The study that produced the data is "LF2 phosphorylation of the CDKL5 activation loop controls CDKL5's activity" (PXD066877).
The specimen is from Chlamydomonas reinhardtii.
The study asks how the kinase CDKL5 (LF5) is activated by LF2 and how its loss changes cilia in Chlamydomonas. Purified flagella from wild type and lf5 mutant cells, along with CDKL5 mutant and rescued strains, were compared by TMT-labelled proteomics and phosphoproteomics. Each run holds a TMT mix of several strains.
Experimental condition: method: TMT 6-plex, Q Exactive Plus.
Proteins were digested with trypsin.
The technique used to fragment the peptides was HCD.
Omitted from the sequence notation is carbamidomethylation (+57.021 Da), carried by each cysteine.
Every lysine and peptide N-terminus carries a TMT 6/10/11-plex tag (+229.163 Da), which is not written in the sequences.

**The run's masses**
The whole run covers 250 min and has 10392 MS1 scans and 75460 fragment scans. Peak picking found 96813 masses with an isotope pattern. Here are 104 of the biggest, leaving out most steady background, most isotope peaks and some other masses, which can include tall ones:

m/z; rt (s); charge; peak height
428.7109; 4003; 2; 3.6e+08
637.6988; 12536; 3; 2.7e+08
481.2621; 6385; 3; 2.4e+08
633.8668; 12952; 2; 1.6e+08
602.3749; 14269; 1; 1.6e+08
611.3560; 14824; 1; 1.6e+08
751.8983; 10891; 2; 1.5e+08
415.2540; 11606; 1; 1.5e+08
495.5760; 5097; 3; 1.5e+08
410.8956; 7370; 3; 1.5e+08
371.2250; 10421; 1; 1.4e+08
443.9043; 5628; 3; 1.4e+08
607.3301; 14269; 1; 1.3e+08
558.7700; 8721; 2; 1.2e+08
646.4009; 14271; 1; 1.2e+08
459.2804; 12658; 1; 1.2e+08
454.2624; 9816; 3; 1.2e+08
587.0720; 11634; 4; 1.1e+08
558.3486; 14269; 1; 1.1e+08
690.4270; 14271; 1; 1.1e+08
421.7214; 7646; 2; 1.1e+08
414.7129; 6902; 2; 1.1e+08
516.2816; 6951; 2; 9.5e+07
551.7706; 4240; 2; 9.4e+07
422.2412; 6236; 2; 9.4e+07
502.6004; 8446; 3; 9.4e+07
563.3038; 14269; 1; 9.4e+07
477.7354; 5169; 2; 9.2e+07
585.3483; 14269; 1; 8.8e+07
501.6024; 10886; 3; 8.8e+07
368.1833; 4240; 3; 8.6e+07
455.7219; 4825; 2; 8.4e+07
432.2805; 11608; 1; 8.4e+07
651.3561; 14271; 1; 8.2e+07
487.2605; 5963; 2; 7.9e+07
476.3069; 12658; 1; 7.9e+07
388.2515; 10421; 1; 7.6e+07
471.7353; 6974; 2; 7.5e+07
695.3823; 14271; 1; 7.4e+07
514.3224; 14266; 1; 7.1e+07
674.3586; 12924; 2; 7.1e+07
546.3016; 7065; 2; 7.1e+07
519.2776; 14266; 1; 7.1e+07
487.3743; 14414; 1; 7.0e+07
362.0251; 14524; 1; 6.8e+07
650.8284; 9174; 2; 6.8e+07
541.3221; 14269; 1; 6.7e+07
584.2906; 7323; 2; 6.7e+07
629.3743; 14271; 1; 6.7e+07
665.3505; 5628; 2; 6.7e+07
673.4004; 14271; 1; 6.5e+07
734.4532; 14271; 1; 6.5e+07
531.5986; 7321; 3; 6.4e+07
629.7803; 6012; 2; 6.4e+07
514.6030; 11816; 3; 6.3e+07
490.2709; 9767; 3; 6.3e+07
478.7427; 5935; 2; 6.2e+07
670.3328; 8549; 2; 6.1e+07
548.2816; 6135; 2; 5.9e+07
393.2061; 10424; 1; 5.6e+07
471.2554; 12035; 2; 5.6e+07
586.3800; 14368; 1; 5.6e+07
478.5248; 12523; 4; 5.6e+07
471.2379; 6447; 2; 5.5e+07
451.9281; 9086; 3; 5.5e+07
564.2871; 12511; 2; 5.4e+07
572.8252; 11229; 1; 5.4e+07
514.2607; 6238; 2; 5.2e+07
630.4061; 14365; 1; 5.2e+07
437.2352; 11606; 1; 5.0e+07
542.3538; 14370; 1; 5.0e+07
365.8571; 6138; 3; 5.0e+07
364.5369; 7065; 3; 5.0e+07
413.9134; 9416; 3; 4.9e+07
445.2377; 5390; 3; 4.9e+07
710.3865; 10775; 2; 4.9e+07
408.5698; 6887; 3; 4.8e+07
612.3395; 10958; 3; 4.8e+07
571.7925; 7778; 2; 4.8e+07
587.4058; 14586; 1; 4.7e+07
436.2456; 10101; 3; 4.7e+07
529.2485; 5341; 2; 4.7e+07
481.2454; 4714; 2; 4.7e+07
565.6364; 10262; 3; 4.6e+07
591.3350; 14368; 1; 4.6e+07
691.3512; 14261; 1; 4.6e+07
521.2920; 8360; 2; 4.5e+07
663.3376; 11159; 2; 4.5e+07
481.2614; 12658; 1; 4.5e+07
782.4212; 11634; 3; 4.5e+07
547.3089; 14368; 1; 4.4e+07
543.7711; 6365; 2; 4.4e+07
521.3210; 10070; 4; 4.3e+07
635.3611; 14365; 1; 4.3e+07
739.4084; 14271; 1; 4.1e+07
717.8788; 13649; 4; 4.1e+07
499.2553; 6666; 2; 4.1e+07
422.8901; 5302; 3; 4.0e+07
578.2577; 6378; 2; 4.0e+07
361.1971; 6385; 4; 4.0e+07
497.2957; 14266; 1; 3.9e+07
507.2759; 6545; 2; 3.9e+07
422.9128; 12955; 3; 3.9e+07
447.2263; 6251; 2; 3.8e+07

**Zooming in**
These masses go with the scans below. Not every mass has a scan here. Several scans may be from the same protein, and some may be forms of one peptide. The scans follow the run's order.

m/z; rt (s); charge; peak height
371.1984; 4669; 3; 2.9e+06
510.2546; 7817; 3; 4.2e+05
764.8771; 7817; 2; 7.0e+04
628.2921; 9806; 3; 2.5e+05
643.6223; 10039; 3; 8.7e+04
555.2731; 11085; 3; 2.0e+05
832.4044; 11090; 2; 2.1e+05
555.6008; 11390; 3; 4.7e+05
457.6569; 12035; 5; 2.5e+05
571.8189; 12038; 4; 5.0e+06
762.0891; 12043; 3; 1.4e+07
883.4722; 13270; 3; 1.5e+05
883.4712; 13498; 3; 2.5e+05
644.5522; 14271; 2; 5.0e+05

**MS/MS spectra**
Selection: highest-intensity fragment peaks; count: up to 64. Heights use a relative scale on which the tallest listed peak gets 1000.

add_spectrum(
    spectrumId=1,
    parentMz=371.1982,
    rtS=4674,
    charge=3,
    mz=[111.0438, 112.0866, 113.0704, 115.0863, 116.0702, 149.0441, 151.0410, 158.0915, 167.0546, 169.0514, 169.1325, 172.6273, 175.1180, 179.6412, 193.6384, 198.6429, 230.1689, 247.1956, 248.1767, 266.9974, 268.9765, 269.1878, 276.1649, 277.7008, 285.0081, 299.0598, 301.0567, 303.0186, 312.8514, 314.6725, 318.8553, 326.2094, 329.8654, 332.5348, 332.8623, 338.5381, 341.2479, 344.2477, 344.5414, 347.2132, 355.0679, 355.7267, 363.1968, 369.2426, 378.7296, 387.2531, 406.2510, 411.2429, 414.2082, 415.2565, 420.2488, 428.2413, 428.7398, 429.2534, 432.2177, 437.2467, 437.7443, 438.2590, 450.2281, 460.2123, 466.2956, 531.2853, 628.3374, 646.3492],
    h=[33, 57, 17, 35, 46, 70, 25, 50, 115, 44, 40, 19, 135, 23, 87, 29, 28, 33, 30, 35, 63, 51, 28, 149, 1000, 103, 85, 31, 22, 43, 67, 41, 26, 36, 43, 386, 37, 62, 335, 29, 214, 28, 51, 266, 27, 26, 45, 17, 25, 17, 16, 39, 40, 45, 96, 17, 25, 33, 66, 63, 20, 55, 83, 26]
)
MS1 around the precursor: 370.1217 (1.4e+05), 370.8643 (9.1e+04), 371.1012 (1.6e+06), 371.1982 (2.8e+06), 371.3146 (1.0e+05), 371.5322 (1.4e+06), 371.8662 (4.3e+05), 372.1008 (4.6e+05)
Proposed peptides: {"RPVS[Phospho]STR": "98%"}
Source protein: Uncharacterized protein (CHLRE_14g618776v5, A0A2K3CXV9)
Explained peaks: prec-H3PO4^3 = 338.5381, y(1) = 175.1180, y(4)-H3PO4 = 432.2177, b(1)^2 = 193.6384, y(6)-H3PO4 = 628.3374, immonium R-NH3 = 112.0866, y(5)-H3PO4 = 531.2853, y(3) = 363.1968, y(1)-NH3 = 158.0915, y(6)-H3PO4^2 = 314.6725, b(4)-H3PO4^2 = 326.2094, y(2) = 276.1649, tag ion = 230.1689, b(2)-NH3 = 466.2956, b(6)-H3PO4^2 = 420.2488

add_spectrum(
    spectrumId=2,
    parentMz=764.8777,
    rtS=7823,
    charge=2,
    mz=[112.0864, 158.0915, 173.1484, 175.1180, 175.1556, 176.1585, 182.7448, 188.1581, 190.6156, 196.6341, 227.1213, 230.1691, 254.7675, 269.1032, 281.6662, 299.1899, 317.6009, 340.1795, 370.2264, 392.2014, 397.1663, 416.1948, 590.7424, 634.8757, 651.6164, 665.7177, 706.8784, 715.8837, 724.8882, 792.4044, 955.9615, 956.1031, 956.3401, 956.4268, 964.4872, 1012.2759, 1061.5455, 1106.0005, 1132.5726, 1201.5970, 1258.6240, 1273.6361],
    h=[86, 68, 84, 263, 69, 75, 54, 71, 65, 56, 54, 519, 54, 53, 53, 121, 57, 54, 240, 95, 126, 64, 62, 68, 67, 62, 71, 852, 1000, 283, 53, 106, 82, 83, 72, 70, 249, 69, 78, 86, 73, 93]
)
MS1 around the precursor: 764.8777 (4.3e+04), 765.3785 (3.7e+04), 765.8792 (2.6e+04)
Proposed peptides: {"S[Phospho]APATPASGAPHR": "90%"}
Source protein: Uncharacterized protein (CHLRE_14g618776v5, A0A2K3CXV9)
Explained peaks: prec-H3PO4^2 = 715.8837, tag ion = 230.1691, y(8) = 792.4044, y(1) = 175.1180, y(11) = 1061.5455, b(2)-H3PO4 = 370.2264, b(1) = 397.1663, y(3)-NH3 = 392.2014, immonium R-NH3 = 112.0864, y(12) = 1132.5726, y(10) = 964.4872, y(1)-NH3 = 158.0915

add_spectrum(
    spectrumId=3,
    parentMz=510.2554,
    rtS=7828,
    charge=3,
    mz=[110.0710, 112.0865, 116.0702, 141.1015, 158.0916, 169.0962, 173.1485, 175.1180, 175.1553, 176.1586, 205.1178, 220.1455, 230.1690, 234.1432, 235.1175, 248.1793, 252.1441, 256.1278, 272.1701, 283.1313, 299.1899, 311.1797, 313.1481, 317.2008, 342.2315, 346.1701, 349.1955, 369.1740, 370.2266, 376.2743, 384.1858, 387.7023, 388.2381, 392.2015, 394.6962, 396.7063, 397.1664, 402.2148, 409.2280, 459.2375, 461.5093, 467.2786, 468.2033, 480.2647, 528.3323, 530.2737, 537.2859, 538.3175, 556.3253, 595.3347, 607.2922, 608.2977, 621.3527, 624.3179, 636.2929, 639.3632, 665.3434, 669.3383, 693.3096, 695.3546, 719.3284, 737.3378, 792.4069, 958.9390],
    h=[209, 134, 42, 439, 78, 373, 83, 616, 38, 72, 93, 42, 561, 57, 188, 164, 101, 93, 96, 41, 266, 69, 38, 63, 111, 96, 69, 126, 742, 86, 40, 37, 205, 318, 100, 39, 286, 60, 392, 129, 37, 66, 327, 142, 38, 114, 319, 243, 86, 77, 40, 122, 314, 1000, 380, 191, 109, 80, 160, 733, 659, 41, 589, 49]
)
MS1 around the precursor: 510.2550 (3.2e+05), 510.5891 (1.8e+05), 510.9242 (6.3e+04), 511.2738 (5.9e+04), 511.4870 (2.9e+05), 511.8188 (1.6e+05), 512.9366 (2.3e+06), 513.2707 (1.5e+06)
The same neutral mass as scan 2, in a different charge state and at about the same time. The peaks in common include that scan's b(1), y(1) and y(8).
Proposed peptides: {"S[Phospho]APATPASGAPHR": "99%"}
Source protein: Uncharacterized protein (CHLRE_14g618776v5, A0A2K3CXV9)
Explained peaks: y(6) = 624.3179, b(2)-H3PO4 = 370.2266, y(7) = 695.3546, b(5)-H2O = 719.3284, y(1) = 175.1180, y(8) = 792.4069, tag ion = 230.1690, int. AP-CO = 141.1015, y(3) = 409.2280, b(4) = 636.2929, int. AP = 169.0962, b(2) = 468.2033, y(5) = 537.2859, y(3)-NH3 = 392.2015, b(1) = 397.1664, b(4)-H3PO4 = 538.3175, immonium H = 110.0710, b(5)-H3PO4 = 639.3632, int. PH = 235.1175, y(4) = 480.2647, immonium R-NH3 = 112.0865, a(1) = 369.1740, a(4) = 608.2977, int. PAS = 256.1278, y(3)^2 = 205.1178, y(1)-NH3 = 158.0916, b(3)-H3PO4 = 467.2786, b(5) = 737.3378, y(6)-NH3 = 607.2922, int. PASGA = 384.1858, y(8)^2 = 396.7063, int. PASG = 313.1481, y(8)-H2O^2 = 387.7023

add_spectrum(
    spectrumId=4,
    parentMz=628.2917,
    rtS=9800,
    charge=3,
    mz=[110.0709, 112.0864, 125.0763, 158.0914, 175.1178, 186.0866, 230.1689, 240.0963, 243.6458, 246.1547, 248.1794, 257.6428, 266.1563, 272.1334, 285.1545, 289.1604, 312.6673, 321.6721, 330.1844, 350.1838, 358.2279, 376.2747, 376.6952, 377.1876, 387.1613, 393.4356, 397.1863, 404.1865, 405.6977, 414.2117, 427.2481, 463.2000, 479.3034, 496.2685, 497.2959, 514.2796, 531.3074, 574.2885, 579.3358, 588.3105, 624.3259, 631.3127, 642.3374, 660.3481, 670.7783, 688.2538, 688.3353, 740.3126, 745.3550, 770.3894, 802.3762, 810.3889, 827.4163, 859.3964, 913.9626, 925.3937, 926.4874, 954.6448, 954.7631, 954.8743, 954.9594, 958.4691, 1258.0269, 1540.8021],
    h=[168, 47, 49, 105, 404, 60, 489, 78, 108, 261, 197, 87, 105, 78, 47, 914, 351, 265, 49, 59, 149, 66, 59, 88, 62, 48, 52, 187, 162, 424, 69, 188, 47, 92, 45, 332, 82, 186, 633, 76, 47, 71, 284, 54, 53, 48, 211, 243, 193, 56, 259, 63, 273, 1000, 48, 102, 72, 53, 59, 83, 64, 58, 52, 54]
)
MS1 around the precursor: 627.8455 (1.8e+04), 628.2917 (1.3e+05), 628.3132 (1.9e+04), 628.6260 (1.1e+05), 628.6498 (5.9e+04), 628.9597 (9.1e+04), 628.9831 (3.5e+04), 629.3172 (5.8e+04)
Proposed peptides: {"AGS[Phospho]SQQGVGGGGGGLDGGR": "75%", "AGSS[Phospho]QQGVGGGGGGLDGGR": "25%"}
The site of the modification is ambiguous.
Source protein: Uncharacterized protein (CHLRE_14g618776v5, A0A2K3CXV9)
Explained peaks, taking the likeliest candidate: y(11) = 859.3964, y(3) = 289.1604, tag ion = 230.1689, y(1) = 175.1178, b(4)-H3PO4 = 514.2796, b(5)-H3PO4 = 642.3374, b(7)-H3PO4 = 827.4163, y(10) = 802.3762, b(5) = 740.3126, y(8) = 688.3353, y(9) = 745.3550, y(4) = 404.1865, y(6) = 574.2885, b(2) = 358.2279, y(1)-NH3 = 158.0914, b(7) = 925.3937, y(3)-NH3 = 272.1334, b(8)-H3PO4 = 926.4874, y(7) = 631.3127, b(3)-H3PO4 = 427.2481, y(4)-NH3 = 387.1613, int. QG = 186.0866, y(12) = 958.4691, b(6)-H3PO4 = 770.3894, int. QGV = 285.1545, immonium R-NH3 = 112.0864

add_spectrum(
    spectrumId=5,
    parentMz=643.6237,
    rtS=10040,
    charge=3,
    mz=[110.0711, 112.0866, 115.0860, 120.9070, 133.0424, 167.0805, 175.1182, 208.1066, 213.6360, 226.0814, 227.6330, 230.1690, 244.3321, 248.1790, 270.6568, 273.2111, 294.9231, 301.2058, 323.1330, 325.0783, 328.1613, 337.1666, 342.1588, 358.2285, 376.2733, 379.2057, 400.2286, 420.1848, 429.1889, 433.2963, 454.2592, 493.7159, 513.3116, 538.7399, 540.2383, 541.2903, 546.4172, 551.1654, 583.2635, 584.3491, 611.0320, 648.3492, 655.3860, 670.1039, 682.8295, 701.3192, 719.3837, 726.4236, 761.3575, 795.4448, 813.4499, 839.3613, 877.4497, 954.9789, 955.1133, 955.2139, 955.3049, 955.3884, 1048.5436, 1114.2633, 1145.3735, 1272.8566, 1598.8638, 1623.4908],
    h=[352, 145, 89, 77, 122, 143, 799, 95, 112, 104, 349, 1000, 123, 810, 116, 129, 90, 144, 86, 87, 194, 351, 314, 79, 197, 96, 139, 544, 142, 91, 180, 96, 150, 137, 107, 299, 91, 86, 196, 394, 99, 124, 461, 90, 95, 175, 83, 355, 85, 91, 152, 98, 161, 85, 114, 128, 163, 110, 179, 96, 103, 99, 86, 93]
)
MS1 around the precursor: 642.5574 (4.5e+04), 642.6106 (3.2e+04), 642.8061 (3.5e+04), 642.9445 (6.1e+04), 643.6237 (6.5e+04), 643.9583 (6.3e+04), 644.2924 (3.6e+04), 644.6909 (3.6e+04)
Proposed peptides: {"SHSCSS[Phospho]PSAAALM[Oxidation]AAR": "70%", "SHSCS[Phospho]SPSAAALM[Oxidation]AAR": "25%"}
The site of the modification is ambiguous.
Source protein: Uncharacterized protein (CHLRE_14g618776v5, A0A2K3CXV9)
Explained peaks, taking the likeliest candidate: tag ion = 230.1690, y(1) = 175.1182, y(7)-CH4SO = 655.3860, y(6)-CH4SO = 584.3491, y(8)-CH4SO = 726.4236, immonium H = 110.0711, b(2)^2 = 227.6330, b(4)-H2O^2 = 342.1588, b(3) = 541.2903, b(2) = 454.2592, b(4) = 701.3192, y(9) = 877.4497, y(9)-CH4SO = 813.4499, y(5)-CH4SO = 513.3116, immonium R-NH3 = 112.0866, b(6)-H3PO4^2 = 429.1889, y(4)-CH4SO = 400.2286, y(6) = 648.3492, immonium C(cam) = 133.0424, y(7) = 719.3837

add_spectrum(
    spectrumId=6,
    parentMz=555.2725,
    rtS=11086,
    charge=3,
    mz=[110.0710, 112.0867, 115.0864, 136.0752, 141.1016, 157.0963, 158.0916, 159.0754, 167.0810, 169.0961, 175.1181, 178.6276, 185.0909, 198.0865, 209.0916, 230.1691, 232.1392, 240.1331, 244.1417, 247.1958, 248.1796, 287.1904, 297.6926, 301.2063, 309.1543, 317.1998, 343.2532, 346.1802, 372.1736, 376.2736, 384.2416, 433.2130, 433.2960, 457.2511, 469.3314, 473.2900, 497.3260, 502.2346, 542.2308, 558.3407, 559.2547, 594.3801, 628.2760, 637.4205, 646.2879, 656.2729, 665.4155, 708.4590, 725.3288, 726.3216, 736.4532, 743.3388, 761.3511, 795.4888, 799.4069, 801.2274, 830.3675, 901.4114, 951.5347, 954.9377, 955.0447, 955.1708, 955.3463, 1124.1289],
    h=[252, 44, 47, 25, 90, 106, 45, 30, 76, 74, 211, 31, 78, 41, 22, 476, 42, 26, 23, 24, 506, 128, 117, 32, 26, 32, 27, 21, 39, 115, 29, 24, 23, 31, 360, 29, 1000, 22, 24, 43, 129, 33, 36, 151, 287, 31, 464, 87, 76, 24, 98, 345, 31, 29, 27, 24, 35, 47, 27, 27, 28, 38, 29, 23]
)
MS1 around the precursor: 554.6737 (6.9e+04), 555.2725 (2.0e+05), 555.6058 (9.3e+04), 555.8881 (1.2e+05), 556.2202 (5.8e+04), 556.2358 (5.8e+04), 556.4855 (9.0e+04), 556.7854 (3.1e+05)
Proposed peptides: {"GPLPAASPSGS[Phospho]SNGR": "90%", "GPLPAASPSGSS[Phospho]NGR": "5%"}
The site of the modification is ambiguous.
Source protein: Uncharacterized protein (CHLRE_14g618776v5, A0A2K3CXV9)
Explained peaks, taking the likeliest candidate: b(3) = 497.3260, tag ion = 230.1691, b(5) = 665.4155, a(3) = 469.3314, y(8)-H3PO4 = 743.3388, y(7)-H3PO4 = 646.2879, y(1) = 175.1181, a(5) = 637.4205, y(6)-H3PO4 = 559.2547, b(1) = 287.1904, int. SP-CO = 157.0963, b(6) = 736.4532, int. PA-CO = 141.1016, a(6) = 708.4590, int. SP = 185.0909, int. SP-H2O = 167.0810, int. PA = 169.0961, y(10)-H3PO4 = 901.4114, y(1)-NH3 = 158.0916, immonium R-NH3 = 112.0867, y(2) = 232.1392, y(8)-H3PO4^2 = 372.1736, y(9)-H3PO4 = 830.3675, b(4) = 594.3801, int. AS = 159.0754, b(2) = 384.2416, int. PAA = 240.1331, y(4) = 433.2130, y(5)-H3PO4 = 502.2346, y(3) = 346.1802

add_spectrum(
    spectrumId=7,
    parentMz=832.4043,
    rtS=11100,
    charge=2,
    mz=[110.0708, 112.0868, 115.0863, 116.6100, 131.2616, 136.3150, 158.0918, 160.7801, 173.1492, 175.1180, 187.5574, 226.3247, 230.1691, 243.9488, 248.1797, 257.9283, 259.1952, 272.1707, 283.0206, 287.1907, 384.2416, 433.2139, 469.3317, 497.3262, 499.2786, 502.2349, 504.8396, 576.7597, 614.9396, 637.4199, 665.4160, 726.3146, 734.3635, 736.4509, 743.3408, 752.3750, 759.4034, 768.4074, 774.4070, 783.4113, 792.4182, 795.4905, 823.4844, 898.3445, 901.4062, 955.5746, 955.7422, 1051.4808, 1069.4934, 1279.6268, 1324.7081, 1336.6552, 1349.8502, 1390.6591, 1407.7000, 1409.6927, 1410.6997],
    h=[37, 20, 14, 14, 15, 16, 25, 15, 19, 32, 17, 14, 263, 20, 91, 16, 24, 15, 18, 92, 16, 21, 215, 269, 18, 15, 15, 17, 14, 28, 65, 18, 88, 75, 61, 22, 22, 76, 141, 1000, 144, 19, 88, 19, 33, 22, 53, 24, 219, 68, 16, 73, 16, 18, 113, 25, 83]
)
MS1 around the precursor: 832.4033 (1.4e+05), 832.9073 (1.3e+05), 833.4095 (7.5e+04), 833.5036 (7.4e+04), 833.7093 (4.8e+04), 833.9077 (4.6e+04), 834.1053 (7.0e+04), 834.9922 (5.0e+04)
The same neutral mass as scan 6, at another charge and at about the same time. The peaks in common include scan 6's b(1), b(2), b(3), b(5), b(6), y(1) and y(4).
Proposed peptides: {"GPLPAASPSGS[Phospho]SNGR": "80%", "GPLPAASPS[Phospho]GSSNGR": "10%"}
The site of the modification is ambiguous.
Source protein: Uncharacterized protein (CHLRE_14g618776v5, A0A2K3CXV9)
Explained peaks, taking the likeliest candidate: prec-H3PO4^2 = 783.4113, b(3) = 497.3262, tag ion = 230.1691, y(12)-H3PO4 = 1069.4934, a(3) = 469.3317, b(1) = 287.1907, b(7) = 823.4844, b(6) = 736.4509, y(14)-H3PO4 = 1279.6268, b(5) = 665.4160, y(8)-H3PO4 = 743.3408, y(10)-H3PO4 = 901.4062, y(1) = 175.1180, a(5) = 637.4199, y(1)-NH3 = 158.0918, a(1) = 259.1952, y(4) = 433.2139, immonium R-NH3 = 112.0868, a(7) = 795.4905, b(2) = 384.2416, y(5)-H3PO4 = 502.2349

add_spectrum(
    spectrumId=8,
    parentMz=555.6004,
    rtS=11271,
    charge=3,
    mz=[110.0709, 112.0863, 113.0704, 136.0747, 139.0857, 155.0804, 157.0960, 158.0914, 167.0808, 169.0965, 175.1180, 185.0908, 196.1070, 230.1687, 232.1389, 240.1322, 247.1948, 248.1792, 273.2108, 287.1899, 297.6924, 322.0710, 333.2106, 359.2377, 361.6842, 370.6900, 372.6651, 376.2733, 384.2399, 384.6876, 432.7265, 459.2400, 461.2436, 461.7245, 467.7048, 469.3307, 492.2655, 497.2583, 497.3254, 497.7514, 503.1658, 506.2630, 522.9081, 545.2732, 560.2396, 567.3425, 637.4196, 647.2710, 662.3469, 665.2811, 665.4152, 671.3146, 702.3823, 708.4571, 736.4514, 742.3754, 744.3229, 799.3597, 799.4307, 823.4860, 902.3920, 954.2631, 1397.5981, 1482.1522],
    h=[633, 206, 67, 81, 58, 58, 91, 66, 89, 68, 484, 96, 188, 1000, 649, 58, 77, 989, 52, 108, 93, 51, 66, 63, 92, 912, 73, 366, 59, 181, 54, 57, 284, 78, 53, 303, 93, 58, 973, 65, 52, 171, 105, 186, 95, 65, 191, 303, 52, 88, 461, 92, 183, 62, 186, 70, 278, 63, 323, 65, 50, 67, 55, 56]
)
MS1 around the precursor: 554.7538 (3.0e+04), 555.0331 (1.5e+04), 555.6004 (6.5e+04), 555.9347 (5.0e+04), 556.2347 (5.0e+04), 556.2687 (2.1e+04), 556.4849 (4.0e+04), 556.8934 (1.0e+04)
Against scan 6, this peptide measures about 0.98 Da heavier. Shared peaks include that scan's b(1), b(2), b(3), b(5), b(6), y(1) and y(2).
Proposed peptides: {"GPLPAASPS[Phospho]GSSN[Deamidated]GR": "70%"}
Source protein: Uncharacterized protein (CHLRE_14g618776v5, A0A2K3CXV9), if the peptide is right
Explained peaks: tag ion = 230.1687, b(3) = 497.3254, y(2) = 232.1389, y(1) = 175.1180, b(5) = 665.4152, y(7)-H3PO4 = 647.2710, a(3) = 469.3307, y(8)-H3PO4 = 744.3229, immonium R-NH3 = 112.0863, a(5) = 637.4196, b(6) = 736.4514, b(1) = 287.1899, y(6)-H2O = 560.2396, y(8)-H3PO4^2 = 372.6651, y(1)-NH3 = 158.0914, b(7) = 823.4860, a(6) = 708.4571, b(2) = 384.2399, int. PAA = 240.1322, y(10)-H3PO4 = 902.3920

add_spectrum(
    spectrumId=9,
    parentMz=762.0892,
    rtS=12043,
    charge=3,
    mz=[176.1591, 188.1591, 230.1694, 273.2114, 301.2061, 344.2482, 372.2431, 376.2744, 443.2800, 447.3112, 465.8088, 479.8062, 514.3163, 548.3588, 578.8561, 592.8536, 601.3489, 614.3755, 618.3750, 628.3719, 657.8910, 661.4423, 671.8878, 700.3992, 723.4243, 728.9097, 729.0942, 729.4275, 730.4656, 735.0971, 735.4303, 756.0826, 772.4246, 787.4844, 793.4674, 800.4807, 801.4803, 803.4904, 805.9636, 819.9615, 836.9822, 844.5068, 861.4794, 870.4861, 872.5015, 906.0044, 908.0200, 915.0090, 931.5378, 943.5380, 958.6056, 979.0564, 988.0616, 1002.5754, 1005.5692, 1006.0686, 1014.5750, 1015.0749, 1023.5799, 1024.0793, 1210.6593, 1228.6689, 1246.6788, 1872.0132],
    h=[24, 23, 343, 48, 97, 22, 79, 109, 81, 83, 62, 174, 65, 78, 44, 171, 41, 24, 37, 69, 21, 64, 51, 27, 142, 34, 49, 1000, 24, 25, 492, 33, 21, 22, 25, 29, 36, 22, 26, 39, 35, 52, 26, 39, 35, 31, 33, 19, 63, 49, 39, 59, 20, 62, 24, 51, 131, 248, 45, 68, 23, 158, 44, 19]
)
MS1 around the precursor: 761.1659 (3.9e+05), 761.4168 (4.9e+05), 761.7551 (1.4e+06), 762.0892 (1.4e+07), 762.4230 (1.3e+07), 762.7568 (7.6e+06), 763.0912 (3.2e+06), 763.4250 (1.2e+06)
Proposed peptides: {"AAAASKPEASGGS[Phospho]LTAK": "99%"}
Source protein: Cilia- and flagella-associated protein 36 (CHLRE_09g395250v5, A0A2K3DD80)
Explained peaks: prec-H3PO4^3 = 729.4275, tag ion = 230.1694, b(6)^2 = 479.8062, b(8)^2 = 592.8536, y(11)-H3PO4 = 1228.6689, y(1) = 376.2744, b(1) = 301.2061, y(2) = 447.3112, b(3) = 443.2800, b(2) = 372.2431, y(3) = 548.3588, b(9)^2 = 628.3719, b(4) = 514.3163, y(4) = 661.4423, y(8)-H3PO4 = 931.5378, y(9)-H3PO4 = 1002.5754, y(7)-H3PO4 = 844.5068, b(10)^2 = 671.8878, y(16)-H3PO4^2 = 943.5380, a(1) = 273.2114, b(5) = 601.3489, b(15)-H3PO4^2 = 870.4861, b(14)-H3PO4^2 = 819.9615, b(6) = 958.6056, y(13)-H3PO4^2 = 836.9822, y(14)-H3PO4^2 = 872.5015, b(12)^2 = 728.9097, y(15)-H3PO4^2 = 908.0200, prec-H2O^3 = 756.0826, b(16)-H3PO4^2 = 906.0044, b(11)^2 = 700.3992, y(12)-H3PO4^2 = 793.4674, y(5)-H3PO4 = 730.4656, a(2) = 344.2482, y(6)-H3PO4 = 787.4844

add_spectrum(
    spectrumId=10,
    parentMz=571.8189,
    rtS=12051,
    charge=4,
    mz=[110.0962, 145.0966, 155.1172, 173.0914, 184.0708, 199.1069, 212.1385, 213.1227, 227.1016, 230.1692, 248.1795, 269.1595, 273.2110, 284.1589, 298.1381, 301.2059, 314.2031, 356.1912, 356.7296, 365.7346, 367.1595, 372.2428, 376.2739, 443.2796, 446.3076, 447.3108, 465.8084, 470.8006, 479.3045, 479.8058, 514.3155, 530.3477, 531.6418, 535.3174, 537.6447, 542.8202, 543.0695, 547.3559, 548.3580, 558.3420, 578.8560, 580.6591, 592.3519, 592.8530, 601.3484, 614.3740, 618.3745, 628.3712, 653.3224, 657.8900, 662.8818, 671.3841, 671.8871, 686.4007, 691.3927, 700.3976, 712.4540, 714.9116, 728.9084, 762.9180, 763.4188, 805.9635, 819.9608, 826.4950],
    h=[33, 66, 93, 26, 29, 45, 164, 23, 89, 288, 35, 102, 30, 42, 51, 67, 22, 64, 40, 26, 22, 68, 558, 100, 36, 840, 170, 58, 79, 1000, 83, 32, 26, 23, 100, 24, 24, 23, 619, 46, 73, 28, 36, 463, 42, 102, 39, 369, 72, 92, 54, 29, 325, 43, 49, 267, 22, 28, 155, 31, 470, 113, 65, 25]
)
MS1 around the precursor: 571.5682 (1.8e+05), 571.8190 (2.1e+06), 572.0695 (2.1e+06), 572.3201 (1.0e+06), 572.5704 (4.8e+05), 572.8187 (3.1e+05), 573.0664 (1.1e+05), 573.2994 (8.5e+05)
Same neutral mass as scan 9, at another charge and at about the same time. Shared peaks include that scan's b(8)^2, b(9)^2, b(10)^2, b(11)^2, b(12)^2, y(1), y(2) and y(3).
Proposed peptides: {"AAAASKPEASGGS[Phospho]LTAK": "98%"}
Source protein: Cilia- and flagella-associated protein 36 (CHLRE_09g395250v5, A0A2K3DD80)
Explained peaks: b(6)^2 = 479.8058, y(2) = 447.3108, y(3) = 548.3580, y(1) = 376.2739, b(13)-H3PO4^2 = 763.4188, b(8)^2 = 592.8530, b(9)^2 = 628.3712, b(10)^2 = 671.8871, tag ion = 230.1692, b(11)^2 = 700.3976, b(12)^2 = 728.9084, b(3) = 443.2796, int. PE = 227.1016, b(4) = 514.3155, b(2) = 372.2428, b(1) = 301.2059, int. TA-CO = 145.0966, b(14)-H3PO4^2 = 819.9608, b(6)-H2O^2 = 470.8006, b(10)-H2O^2 = 662.8818, int. PEA = 298.1381, b(11)-H2O^2 = 691.3927, int. PE-CO = 199.1069, b(5) = 601.3484, y(3)-H2O = 530.3477, a(1) = 273.2110, int. TA = 173.0914, y(5)-H3PO4^2 = 365.7346

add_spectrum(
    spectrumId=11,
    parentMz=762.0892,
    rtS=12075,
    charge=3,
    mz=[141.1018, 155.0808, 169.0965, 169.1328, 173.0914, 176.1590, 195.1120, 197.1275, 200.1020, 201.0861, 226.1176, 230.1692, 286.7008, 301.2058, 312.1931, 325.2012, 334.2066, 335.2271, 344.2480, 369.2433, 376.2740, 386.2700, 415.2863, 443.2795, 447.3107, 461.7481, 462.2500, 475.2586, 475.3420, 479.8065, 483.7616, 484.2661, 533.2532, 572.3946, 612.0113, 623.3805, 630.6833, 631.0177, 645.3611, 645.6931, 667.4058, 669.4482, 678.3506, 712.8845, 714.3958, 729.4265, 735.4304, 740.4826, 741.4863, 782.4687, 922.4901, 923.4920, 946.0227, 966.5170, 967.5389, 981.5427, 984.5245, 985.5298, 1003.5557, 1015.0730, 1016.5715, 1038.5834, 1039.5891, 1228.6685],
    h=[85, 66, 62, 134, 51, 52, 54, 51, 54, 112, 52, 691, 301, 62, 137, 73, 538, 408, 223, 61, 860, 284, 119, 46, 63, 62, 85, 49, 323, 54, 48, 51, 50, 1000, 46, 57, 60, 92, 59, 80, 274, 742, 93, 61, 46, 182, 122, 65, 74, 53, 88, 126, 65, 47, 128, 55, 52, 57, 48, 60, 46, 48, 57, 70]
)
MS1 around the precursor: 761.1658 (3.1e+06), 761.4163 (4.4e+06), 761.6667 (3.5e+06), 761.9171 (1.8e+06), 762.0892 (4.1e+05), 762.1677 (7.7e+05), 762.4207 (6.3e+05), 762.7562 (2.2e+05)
Proposed peptides: {"AAAASKPEASGGS[Phospho]LTAK": "30%", "AAAASKPEASGGSLT[Phospho]AK": "30%", "AAAASKPEAS[Phospho]GGSLTAK": "25%"}
The site of the modification is ambiguous.
Source protein: Cilia- and flagella-associated protein 36 (CHLRE_09g395250v5, A0A2K3DD80)
Explained peaks, taking the likeliest candidate: y(1) = 376.2740, tag ion = 230.1692, a(2) = 344.2480, prec-H3PO4^3 = 729.4265, a(3) = 415.2863, y(11)-H3PO4 = 1228.6685, y(2) = 447.3107, b(1) = 301.2058, b(6)^2 = 479.8065, b(3) = 443.2795

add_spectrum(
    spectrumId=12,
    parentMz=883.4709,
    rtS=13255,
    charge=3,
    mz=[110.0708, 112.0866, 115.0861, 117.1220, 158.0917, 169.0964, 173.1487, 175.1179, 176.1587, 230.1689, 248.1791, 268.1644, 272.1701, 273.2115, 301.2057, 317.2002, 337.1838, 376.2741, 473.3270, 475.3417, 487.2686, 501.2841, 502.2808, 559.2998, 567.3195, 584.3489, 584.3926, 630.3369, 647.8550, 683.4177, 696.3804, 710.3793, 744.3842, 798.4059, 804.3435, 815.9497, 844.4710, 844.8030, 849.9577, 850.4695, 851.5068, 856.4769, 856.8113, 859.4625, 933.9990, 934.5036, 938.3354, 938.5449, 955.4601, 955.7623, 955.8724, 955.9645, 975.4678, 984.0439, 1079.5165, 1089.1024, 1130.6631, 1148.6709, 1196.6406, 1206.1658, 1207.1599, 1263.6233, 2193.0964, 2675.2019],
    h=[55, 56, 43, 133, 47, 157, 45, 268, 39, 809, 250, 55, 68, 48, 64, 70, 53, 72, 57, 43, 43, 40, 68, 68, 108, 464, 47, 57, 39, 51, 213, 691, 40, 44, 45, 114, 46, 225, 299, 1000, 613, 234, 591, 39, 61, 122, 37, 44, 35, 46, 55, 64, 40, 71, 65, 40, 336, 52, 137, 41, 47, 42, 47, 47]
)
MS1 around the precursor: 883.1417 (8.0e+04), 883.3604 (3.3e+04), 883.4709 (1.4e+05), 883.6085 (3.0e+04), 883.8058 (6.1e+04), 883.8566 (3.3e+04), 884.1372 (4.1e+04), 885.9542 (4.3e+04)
Proposed peptides: {"SGGAGAGGGSSSKPLS[Phospho]PAVPAVAAR as its M+1 isotope": "80%", "SGGAGAGGGSSS[Phospho]KPLSPAVPAVAAR as its M+1 isotope": "5%"}
The site of the modification is ambiguous.
Source protein: Uncharacterized protein (CHLRE_14g618776v5, A0A2K3CXV9)
Explained peaks, taking the likeliest candidate: prec-H3PO4^3 = 850.4695, tag ion = 230.1689, b(13)^2 = 710.3793, y(9) = 851.5068, y(6) = 584.3489, y(12)-H3PO4 = 1130.6631, b(16)-H3PO4^2 = 849.9577, y(1) = 175.1179, int. PA = 169.0964, b(18)-H3PO4^2 M+1 = 934.5036, y(6)-NH3 = 567.3195, b(1) = 317.2002, b(5) = 559.2998, b(4) = 502.2808, b(18)-H3PO4^2 = 933.9990, b(6) = 630.3369, immonium R-NH3 = 112.0866, int. PAV = 268.1644, y(7) = 683.4177, y(1)-NH3 = 158.0917, b(11) = 975.4678, b(8) = 744.3842

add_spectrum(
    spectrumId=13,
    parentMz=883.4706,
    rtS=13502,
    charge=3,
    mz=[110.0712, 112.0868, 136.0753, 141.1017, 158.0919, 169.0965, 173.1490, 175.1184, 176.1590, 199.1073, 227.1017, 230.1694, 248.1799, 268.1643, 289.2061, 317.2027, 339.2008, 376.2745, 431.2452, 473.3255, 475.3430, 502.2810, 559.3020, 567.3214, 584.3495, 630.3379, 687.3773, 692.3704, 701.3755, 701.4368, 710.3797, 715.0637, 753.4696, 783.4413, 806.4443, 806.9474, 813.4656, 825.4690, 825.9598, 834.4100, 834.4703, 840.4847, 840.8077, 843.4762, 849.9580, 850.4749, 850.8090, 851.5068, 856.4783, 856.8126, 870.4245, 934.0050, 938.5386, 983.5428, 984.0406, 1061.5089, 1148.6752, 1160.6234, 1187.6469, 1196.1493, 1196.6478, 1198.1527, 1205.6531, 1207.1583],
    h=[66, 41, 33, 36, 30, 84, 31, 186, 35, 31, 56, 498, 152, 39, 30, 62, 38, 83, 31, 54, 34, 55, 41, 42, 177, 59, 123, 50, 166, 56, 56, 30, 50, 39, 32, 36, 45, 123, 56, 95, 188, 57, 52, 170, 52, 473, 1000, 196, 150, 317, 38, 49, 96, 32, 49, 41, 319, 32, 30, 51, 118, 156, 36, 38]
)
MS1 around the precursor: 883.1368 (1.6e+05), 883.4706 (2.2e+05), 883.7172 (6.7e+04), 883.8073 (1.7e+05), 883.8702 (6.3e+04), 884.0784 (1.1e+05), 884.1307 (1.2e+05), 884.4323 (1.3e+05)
Proposed peptides: {"SGGAGAGGGS[Phospho]SSKPLSPAVPAVAAR as its M+1 isotope": "45%", "SGGAGAGGGSSS[Phospho]KPLSPAVPAVAAR as its M+1 isotope": "35%", "SGGAGAGGGSS[Phospho]SKPLSPAVPAVAAR as its M+1 isotope": "20%"}
The site of the modification is ambiguous.
Source protein: Uncharacterized protein (CHLRE_14g618776v5, A0A2K3CXV9)
Explained peaks, taking the likeliest candidate: prec-H3PO4^3 M+1 = 850.8090, tag ion = 230.1694, prec-H3PO4^3 = 850.4749, y(12) = 1148.6752, y(9) = 851.5068, y(1) = 175.1184, y(6) = 584.3495, b(13)-H3PO4^2 = 701.3755, y(10) = 938.5386, b(1) = 317.2027, b(6) = 630.3379, b(4) = 502.2810, b(16)-H3PO4^2 = 849.9580, y(13)^2 = 753.4696, b(19)-H3PO4^2 M+1 = 984.0406, b(18)-H3PO4^2 = 934.0050, y(6)-NH3 = 567.3214, immonium R-NH3 = 112.0868, b(5) = 559.3020, int. PAV = 268.1643, int. AVPA = 339.2008, b(10)-H3PO4 = 870.4245, b(15)-H3PO4^2 M+1 = 806.9474, b(19)-H3PO4^2 = 983.5428, b(15)-H3PO4^2 = 806.4443, b(3) = 431.2452, y(1)-NH3 = 158.0919, a(1) = 289.2061

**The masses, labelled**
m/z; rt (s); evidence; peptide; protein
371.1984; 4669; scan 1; RPVS[Phospho]STR; Uncharacterized protein (A0A2K3CXV9)
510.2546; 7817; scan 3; S[Phospho]APATPASGAPHR; Uncharacterized protein (A0A2K3CXV9)
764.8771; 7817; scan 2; S[Phospho]APATPASGAPHR; Uncharacterized protein (A0A2K3CXV9)
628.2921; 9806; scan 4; AGS[Phospho]SQQGVGGGGGGLDGGR (site uncertain); Uncharacterized protein (A0A2K3CXV9)
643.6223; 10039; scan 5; SHSCSS[Phospho]PSAAALM[Oxidation]AAR (site uncertain); Uncharacterized protein (A0A2K3CXV9)
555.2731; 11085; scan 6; GPLPAASPSGS[Phospho]SNGR (site uncertain); Uncharacterized protein (A0A2K3CXV9)
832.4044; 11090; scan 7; GPLPAASPSGS[Phospho]SNGR (site uncertain); Uncharacterized protein (A0A2K3CXV9)
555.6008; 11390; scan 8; GPLPAASPS[Phospho]GSSN[Deamidated]GR (uncertain); Uncharacterized protein (A0A2K3CXV9), if the peptide is right
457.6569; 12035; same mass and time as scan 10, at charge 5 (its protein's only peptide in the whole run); AAAASKPEASGGS[Phospho]LTAK; Cilia- and flagella-associated protein 36 (A0A2K3DD80) (rests on one peptide)
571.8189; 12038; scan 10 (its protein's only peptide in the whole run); AAAASKPEASGGS[Phospho]LTAK; Cilia- and flagella-associated protein 36 (A0A2K3DD80) (rests on one peptide)
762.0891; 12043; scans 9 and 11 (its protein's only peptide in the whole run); AAAASKPEASGGS[Phospho]LTAK; Cilia- and flagella-associated protein 36 (A0A2K3DD80) (rests on one peptide)
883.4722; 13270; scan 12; SGGAGAGGGSSSKPLS[Phospho]PAVPAVAAR as its M+1 isotope (site uncertain); Uncharacterized protein (A0A2K3CXV9)
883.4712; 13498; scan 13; SGGAGAGGGS[Phospho]SSKPLSPAVPAVAAR as its M+1 isotope (site uncertain); Uncharacterized protein (A0A2K3CXV9)
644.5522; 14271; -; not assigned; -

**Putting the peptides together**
- Scans 1, 2, 3, 4, 5, 6, 7, 12 and 13: 6 peptides of Uncharacterized protein (CHLRE_14g618776v5, A0A2K3CXV9). These scans cover residues 66-88, 123-175 and 362-380 of its 536 residues. Scan 8 may belong here too.